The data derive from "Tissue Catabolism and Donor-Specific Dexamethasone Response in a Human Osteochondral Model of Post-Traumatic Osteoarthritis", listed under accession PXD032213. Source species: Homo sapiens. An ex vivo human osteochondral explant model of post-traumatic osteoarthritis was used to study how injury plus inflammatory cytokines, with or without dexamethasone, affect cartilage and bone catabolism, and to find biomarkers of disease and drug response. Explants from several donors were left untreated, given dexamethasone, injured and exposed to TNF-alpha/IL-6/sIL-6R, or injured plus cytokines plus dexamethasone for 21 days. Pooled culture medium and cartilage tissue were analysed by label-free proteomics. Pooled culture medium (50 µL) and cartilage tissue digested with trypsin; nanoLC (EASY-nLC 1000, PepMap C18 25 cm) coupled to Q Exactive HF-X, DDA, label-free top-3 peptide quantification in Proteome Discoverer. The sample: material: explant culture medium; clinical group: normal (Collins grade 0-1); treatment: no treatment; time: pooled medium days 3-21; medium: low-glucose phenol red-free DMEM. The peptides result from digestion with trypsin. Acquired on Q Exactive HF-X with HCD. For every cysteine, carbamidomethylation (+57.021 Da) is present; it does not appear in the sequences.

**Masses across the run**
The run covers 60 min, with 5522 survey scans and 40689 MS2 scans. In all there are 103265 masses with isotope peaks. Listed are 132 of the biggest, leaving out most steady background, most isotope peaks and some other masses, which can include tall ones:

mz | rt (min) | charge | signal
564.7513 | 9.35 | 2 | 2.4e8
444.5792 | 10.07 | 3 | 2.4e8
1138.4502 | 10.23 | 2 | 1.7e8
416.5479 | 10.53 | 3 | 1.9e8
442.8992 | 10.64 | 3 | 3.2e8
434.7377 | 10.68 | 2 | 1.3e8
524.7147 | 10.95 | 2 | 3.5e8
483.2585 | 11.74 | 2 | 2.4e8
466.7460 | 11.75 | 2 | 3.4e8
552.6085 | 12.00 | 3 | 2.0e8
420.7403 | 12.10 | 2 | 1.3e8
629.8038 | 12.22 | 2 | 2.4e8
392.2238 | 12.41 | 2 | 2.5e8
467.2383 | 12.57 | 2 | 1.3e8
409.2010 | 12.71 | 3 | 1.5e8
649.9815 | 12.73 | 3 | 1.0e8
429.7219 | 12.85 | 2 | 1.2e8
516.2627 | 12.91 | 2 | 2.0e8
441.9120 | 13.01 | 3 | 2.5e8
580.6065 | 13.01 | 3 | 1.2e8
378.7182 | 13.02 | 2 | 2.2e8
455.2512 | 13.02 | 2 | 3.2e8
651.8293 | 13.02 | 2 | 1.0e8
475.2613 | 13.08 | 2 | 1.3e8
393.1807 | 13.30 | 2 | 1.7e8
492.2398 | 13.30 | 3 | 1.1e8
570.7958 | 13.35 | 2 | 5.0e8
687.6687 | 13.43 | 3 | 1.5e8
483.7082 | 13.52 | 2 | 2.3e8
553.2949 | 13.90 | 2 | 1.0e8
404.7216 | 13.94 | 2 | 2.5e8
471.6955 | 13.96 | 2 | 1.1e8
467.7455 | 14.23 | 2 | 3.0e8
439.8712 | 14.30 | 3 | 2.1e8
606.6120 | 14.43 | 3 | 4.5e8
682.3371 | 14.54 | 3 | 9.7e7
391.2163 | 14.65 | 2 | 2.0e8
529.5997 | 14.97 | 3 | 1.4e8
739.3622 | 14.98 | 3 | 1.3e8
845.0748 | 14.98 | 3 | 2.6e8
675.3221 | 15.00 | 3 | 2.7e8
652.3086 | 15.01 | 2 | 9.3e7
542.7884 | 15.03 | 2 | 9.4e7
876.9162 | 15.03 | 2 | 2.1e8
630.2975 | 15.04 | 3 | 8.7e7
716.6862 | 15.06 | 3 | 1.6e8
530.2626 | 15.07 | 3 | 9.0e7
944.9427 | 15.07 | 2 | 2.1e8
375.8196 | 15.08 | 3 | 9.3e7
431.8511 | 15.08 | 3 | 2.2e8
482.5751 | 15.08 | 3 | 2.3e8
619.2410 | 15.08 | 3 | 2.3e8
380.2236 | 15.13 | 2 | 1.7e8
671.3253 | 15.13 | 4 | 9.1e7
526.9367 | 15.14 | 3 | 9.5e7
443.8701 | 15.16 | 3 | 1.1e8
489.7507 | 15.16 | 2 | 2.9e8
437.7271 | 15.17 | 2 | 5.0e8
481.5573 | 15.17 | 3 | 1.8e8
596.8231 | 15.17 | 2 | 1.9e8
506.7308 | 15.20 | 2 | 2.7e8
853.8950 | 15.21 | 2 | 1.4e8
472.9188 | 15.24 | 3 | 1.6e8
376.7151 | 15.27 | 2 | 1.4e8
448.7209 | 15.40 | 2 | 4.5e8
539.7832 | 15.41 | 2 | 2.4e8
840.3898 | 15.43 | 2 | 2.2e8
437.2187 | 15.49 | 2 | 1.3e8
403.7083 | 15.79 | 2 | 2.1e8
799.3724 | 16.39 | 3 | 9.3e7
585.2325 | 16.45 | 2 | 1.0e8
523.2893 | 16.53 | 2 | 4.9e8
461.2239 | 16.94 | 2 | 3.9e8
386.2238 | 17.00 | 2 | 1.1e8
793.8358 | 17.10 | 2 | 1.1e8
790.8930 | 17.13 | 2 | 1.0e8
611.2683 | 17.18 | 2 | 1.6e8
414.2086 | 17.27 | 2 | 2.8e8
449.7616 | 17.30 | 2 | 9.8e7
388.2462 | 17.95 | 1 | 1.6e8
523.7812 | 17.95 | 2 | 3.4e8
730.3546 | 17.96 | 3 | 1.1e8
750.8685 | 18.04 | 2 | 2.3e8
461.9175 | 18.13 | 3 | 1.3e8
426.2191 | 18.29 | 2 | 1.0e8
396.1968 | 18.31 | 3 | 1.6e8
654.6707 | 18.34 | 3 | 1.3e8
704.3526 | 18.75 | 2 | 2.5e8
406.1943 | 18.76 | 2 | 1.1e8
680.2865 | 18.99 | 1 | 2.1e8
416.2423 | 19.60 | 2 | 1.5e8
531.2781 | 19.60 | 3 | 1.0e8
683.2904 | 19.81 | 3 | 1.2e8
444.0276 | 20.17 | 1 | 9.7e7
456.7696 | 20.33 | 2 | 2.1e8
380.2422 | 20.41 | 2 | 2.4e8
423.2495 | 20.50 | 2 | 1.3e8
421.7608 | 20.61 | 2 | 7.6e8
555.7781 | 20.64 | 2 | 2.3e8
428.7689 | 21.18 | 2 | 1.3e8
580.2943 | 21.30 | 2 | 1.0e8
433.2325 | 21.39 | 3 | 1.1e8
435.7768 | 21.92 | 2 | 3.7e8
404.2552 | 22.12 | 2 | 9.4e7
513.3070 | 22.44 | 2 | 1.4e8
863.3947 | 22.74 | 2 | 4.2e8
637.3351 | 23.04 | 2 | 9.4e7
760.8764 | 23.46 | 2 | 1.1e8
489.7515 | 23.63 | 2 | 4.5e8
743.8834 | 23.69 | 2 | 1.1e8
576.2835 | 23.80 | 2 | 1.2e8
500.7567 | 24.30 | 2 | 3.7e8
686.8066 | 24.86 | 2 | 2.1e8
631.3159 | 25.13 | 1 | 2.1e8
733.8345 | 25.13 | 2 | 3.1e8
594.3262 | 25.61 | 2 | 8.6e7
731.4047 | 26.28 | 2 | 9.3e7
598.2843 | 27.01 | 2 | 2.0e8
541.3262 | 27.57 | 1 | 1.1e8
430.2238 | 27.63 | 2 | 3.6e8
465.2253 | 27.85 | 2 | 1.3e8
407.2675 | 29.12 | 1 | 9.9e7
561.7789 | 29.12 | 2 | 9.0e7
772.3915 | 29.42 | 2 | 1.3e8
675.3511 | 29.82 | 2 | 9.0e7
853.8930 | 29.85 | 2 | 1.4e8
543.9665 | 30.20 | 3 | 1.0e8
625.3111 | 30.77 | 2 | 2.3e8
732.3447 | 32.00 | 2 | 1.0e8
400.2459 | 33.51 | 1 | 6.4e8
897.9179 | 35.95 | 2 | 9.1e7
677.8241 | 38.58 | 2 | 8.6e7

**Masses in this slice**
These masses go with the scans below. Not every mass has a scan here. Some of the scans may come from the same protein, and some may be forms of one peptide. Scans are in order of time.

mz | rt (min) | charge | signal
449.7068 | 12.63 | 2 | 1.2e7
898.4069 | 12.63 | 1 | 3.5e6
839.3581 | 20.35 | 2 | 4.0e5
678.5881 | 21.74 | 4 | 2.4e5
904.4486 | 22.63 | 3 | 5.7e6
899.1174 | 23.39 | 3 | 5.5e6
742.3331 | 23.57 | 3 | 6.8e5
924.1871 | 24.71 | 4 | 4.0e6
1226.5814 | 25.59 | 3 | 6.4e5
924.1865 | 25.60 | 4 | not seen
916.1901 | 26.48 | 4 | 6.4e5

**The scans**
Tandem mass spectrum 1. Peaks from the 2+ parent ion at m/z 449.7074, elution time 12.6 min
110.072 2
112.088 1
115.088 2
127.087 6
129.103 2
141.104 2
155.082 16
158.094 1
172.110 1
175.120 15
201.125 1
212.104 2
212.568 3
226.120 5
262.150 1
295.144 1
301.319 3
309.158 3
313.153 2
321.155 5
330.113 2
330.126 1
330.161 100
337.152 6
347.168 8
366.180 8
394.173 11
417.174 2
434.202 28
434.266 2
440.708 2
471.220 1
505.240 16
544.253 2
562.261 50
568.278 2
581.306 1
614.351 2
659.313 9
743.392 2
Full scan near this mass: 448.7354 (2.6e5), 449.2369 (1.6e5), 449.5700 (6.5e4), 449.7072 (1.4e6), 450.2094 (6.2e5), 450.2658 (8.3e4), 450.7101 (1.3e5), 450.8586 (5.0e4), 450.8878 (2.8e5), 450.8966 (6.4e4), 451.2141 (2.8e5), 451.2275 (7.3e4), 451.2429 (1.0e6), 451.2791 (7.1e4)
Rank 1: (pyro)-QGAPGASGDR (confidence 0.99)
Identified fragments:
112.088  imm. R-NH3
127.087  internal-PG-CO
155.082  internal-PG
158.094  y1-NH3
175.120  y1
212.104  a3
226.120  internal-GAP
309.158  a4
313.153  internal-PGAS
321.155  y7-H2O++
330.161  y7++
337.152  b4
347.168  y3
366.180  a5
394.173  b5
417.174  y4-NH3
434.202  y4
505.240  y5
544.253  y6-H2O
562.261  y6
659.313  y7

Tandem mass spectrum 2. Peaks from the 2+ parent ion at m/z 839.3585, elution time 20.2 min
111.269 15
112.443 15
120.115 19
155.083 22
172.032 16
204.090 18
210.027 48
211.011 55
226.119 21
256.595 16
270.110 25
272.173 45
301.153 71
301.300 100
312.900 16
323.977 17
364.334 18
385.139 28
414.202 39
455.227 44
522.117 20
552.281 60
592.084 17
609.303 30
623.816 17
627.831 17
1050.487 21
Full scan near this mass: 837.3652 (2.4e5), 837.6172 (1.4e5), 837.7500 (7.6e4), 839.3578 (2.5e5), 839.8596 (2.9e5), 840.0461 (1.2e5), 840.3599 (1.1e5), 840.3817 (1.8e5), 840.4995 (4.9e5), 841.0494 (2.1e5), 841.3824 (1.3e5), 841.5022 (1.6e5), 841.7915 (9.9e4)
Rank 1: GEPGDDGPSGAEGPPGPQG (confidence 0.90)
Identified fragments:
270.110  internal-PGD
301.153  y3
385.139  internal-PGDD
455.227  y5
552.281  y6
609.303  y7
1050.487  y12

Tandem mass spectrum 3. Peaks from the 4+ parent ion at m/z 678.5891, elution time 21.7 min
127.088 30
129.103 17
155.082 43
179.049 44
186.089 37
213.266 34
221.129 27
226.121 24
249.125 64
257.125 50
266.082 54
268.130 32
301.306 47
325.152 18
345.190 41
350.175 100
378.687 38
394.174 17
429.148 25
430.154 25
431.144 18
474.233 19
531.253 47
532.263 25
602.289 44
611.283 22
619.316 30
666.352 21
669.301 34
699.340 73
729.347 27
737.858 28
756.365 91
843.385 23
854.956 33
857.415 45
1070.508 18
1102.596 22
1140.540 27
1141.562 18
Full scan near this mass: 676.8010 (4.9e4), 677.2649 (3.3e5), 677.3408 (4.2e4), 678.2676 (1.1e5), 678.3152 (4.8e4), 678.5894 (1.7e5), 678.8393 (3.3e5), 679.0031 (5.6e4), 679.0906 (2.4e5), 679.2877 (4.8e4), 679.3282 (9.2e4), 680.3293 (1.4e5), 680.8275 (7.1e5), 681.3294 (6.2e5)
Rank 1: QGAPGASGDRGPP(ox)GPVGPP(ox)GLTGPAGEP(ox)GR (confidence 0.30); else QGAP(ox)GASGDRGPPGPVGPP(ox)GLTGPAGEP(ox)GR (confidence 0.05)
The fragments leave the site open.
Identified fragments under the best match:
127.088  internal-PG-CO
155.082  internal-PG
186.089  b2
226.121  internal-GAP
257.125  b3
268.130  internal-GPP(ox)
325.152  internal-GPP(ox)G
345.190  y3
350.175  y7++
378.687  y8++
394.174  b5-NH3
474.233  y4
531.253  y5
602.289  y6
611.283  b14++
619.316  y13++
699.340  y7
729.347  b17-NH3++
737.858  b17++
756.365  y8
857.415  y9

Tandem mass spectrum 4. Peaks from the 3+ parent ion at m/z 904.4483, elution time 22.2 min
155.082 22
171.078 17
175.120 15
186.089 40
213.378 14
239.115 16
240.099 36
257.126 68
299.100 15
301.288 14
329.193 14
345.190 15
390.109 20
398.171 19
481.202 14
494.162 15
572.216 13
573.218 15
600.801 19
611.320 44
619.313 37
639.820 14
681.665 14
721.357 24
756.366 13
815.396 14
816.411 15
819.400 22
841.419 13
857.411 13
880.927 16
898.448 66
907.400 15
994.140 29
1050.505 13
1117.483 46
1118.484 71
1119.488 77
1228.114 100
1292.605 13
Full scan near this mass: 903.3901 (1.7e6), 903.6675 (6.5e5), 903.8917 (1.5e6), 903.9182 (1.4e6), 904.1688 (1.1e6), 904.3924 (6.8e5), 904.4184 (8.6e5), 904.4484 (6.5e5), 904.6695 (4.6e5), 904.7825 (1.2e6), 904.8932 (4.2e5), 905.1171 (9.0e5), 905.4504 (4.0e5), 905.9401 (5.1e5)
Rank 1: QGAP(ox)GASGDRGPP(ox)GPVGPPGLTGPAGEP(ox)GR (confidence 0.15); else QGAP(ox)GASGDRGPPGPVGPP(ox)GLTGPAGEP(ox)GR (confidence 0.15)
The fragments leave the site open.
Identified fragments under the best match:
155.082  internal-GP
171.078  internal-P(ox)G
175.120  y1
186.089  b2
239.115  b3-H2O
240.099  b3-NH3
257.126  b3
345.190  y3
481.202  b6-NH3
611.320  y13++
639.820  y14++
756.366  y8
857.411  y9
898.448  prec-H2O+++
1228.114  y27++

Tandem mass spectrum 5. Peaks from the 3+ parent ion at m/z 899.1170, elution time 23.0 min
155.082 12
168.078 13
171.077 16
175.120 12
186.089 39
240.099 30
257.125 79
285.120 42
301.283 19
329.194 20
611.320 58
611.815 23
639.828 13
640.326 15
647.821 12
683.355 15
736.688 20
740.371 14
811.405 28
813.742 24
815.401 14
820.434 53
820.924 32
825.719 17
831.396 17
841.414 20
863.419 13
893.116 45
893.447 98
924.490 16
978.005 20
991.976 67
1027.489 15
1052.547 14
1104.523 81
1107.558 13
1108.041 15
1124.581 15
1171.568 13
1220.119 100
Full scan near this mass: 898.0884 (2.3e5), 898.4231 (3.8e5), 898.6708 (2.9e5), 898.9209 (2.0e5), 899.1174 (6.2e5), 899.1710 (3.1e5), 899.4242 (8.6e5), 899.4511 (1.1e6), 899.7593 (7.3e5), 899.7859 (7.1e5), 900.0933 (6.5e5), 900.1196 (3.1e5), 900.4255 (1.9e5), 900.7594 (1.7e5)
Rank 1: QGAPGASGDRGPP(ox)GPVGPP(ox)GLTGPAGEPGR (confidence 0.35)
Identified fragments:
155.082  internal-PG
168.078  b2-H2O
171.077  internal-P(ox)G
175.120  y1
186.089  b2
240.099  b3-NH3
257.125  b3
329.194  y3
611.320  y13++
639.828  y14++
640.326  y14++ iso1
683.355  y7
740.371  y8
813.742  y27+++
841.414  y9
893.116  prec-H2O+++
893.447  prec-NH3+++
978.005  y21++
1107.558  y24++
1124.581  y12
1171.568  y26++
1220.119  y27++

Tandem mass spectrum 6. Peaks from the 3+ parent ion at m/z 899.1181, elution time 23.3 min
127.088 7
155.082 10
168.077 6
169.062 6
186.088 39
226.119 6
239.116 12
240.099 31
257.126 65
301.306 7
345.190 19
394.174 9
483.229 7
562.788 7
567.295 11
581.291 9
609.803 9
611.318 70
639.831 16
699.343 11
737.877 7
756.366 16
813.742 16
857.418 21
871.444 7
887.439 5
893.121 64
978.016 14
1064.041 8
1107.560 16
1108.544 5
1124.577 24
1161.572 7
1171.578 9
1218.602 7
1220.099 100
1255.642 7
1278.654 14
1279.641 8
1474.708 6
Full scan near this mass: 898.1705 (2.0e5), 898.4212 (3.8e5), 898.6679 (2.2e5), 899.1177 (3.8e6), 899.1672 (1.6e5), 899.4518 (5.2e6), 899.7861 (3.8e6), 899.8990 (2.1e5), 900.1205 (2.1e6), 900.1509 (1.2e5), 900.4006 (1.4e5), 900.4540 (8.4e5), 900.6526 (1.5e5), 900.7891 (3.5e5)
Rank 1: QGAPGASGDRGPP(ox)GPVGPPGLTGPAGEP(ox)GR (confidence 0.65)
Identified fragments:
127.088  internal-PG-CO
155.082  internal-PG
168.077  b2-H2O
169.062  b2-NH3
186.088  b2
226.119  internal-GAP
239.116  b3-H2O
240.099  b3-NH3
257.126  b3
345.190  y3
394.174  b5-NH3
562.788  y12++
611.318  y13++
639.831  y14++
699.343  y7
756.366  y8
813.742  y27+++
857.418  y9
871.444  y19++
893.121  prec-H2O+++
978.016  y21++
1064.041  y23++
1107.560  y24++
1124.577  y12
1171.578  y26++
1220.099  y27++
1255.642  y28++
1278.654  y14
1474.708  b17

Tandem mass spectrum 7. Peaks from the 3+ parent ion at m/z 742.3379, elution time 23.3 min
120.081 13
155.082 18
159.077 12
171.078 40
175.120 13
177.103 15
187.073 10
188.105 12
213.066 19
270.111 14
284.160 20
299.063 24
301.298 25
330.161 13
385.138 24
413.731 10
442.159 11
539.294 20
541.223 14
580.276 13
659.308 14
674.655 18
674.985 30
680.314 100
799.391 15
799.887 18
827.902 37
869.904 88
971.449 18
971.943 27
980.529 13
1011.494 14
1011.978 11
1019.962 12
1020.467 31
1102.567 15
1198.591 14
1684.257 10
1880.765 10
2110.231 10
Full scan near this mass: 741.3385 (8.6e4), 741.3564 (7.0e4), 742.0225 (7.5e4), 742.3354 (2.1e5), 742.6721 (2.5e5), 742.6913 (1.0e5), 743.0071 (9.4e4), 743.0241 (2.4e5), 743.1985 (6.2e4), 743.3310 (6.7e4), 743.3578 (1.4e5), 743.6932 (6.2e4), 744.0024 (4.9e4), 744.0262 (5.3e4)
Rank 1: GEPGDDGPSGAEGPPGPQGLAGQR + a sodium ion in place of a proton (+21.982 Da) (site open) (confidence 0.40)
Identified fragments:
159.077  a2
175.120  y1
187.073  b2
413.731  y8++
539.294  y11++
680.314  y22+++
799.391  y17++
799.887  y17++ iso1
827.902  y18++
971.449  y21++
971.943  y21++ iso1
980.529  y10
1019.962  y22++

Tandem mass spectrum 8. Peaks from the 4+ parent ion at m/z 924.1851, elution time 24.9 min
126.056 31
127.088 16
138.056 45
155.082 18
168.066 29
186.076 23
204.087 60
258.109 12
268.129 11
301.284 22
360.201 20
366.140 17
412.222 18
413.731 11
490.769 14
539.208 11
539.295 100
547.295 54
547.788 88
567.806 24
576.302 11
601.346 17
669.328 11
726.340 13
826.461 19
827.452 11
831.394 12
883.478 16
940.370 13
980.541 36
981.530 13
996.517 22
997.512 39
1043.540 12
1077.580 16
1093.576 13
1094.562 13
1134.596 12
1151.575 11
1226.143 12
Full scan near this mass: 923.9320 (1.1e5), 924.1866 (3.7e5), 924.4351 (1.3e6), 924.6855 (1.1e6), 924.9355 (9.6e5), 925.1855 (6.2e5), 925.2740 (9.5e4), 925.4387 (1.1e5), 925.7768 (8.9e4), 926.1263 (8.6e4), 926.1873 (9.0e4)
Rank 1: AGEP(ox)GLQGPAGPP(ox)GEKGEP(ox)GDDGPSGAEGPPGPQGLAGQR (confidence 0.30)
Identified fragments:
258.109  b3
268.129  internal-GPP(ox)
360.201  y3
412.222  internal-P(ox)GLQ
413.731  y8++
490.769  y10++
539.295  y11++
567.806  y12++
601.346  y6
669.328  b7
726.340  b8
826.461  y8
831.394  b18++
883.478  y9
980.541  y10
1077.580  y11
1134.596  y12

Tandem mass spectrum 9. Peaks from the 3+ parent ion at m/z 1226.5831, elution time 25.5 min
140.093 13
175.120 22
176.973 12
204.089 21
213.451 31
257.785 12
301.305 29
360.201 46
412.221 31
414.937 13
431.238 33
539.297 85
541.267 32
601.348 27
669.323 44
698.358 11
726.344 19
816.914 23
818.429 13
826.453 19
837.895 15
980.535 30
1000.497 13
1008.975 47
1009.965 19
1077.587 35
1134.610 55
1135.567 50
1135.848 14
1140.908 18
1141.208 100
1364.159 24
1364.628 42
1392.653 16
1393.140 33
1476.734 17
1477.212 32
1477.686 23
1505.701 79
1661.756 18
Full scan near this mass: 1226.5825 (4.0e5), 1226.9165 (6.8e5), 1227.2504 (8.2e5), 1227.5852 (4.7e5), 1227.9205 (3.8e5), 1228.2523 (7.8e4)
Rank 1: AGEP(ox)GLQGPAGPP(ox)GEKGEPGDDGPSGAEGPPGPQGLAGQR (confidence 0.35)
Identified fragments:
175.120  y1
360.201  y3
412.221  internal-P(ox)GLQ
431.238  y4
539.297  y11++
541.267  b6
601.348  y6
669.323  b7
726.344  b8
816.914  y18++
826.453  y8
980.535  y10
1008.975  y22++
1077.587  y11
1134.610  y12
1392.653  y30++

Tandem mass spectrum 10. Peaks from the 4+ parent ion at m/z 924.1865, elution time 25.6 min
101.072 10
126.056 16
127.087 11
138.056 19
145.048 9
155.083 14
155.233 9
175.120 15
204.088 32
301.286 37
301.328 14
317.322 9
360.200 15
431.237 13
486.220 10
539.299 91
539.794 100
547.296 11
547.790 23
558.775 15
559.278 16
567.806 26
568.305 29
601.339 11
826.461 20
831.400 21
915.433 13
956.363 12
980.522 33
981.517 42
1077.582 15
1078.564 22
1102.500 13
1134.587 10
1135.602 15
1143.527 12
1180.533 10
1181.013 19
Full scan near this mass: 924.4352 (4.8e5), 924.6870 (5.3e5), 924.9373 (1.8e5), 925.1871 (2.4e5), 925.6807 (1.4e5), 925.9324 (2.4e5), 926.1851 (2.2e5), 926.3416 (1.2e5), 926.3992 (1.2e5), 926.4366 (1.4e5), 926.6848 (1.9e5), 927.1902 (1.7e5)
Rank 1: AGEP(ox)GLQGPAGPP(ox)GEKGEP(ox)GDDGPSGAEGPPGPQGLAGQR (confidence 0.25)
Identified fragments:
101.072  a2
175.120  y1
360.200  y3
431.237  y4
539.299  y11++
567.806  y12++
568.305  y12++ iso1
601.339  y6
826.461  y8
831.400  b18++
980.522  y10
1077.582  y11
1134.587  y12
1143.527  b13-H2O
1180.533  b26++

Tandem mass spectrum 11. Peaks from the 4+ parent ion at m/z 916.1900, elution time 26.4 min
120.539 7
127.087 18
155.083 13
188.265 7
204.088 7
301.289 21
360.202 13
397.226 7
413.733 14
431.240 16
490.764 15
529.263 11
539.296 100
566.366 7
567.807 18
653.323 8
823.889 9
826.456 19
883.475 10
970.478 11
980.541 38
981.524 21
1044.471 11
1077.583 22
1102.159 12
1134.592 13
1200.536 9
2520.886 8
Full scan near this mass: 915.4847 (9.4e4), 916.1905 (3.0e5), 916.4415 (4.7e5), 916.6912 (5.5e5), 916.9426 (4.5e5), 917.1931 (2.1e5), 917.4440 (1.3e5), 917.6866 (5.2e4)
Rank 1: AGEPGLQGPAGPP(ox)GEKGEPGDDGPSGAEGPPGPQGLAGQR (confidence 0.15); else AGEPGLQGPAGPPGEKGEP(ox)GDDGPSGAEGPPGPQGLAGQR (confidence 0.15)
The fragments leave the site open.
Identified fragments under the best match:
127.087  internal-PG-CO
155.083  internal-PG
360.202  y3
413.733  y8++
431.240  y4
490.764  y10++
539.296  y11++
567.807  y12++
653.323  b7
826.456  y8
883.475  y9
980.541  y10
1077.583  y11
1134.592  y12

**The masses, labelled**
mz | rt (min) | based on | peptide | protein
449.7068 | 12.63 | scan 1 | (pyro)-QGAPGASGDR | COL2A1
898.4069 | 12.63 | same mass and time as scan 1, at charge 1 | (pyro)-QGAPGASGDR | COL2A1
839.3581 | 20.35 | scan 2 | GEPGDDGPSGAEGPPGPQG | COL2A1
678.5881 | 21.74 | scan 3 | QGAPGASGDRGPP(ox)GPVGPP(ox)GLTGPAGEP(ox)GR (only a guess) | COL2A1, if the peptide is right
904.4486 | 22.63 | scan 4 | QGAP(ox)GASGDRGPP(ox)GPVGPPGLTGPAGEP(ox)GR (only a guess) | COL2A1, if the peptide is right
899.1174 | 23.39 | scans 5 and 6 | QGAPGASGDRGPP(ox)GPVGPPGLTGPAGEP(ox)GR (uncertain) | COL2A1, if the peptide is right
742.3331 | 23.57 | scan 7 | GEPGDDGPSGAEGPPGPQGLAGQR + a sodium ion in place of a proton (+21.982 Da) (site open) (only a guess) | COL2A1, if the peptide is right
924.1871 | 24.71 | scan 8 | AGEP(ox)GLQGPAGPP(ox)GEKGEP(ox)GDDGPSGAEGPPGPQGLAGQR (only a guess) | COL2A1, if the peptide is right
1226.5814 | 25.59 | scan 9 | AGEP(ox)GLQGPAGPP(ox)GEKGEPGDDGPSGAEGPPGPQGLAGQR (only a guess) | COL2A1, if the peptide is right
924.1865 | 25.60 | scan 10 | AGEP(ox)GLQGPAGPP(ox)GEKGEP(ox)GDDGPSGAEGPPGPQGLAGQR (only a guess) | COL2A1, if the peptide is right
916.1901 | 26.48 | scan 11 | AGEPGLQGPAGPP(ox)GEKGEPGDDGPSGAEGPPGPQGLAGQR (only a guess) | COL2A1, if the peptide is right

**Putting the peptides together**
- Scans 1 and 2: 2 peptides of Collagen alpha-1(II) chain (COL2A1, P02458). These scans cover residues 957-975 and 1007-1016 of its 1487 residues. Scans 3, 4, 5, 6, 7, 8, 9, 10 and 11 may belong here too.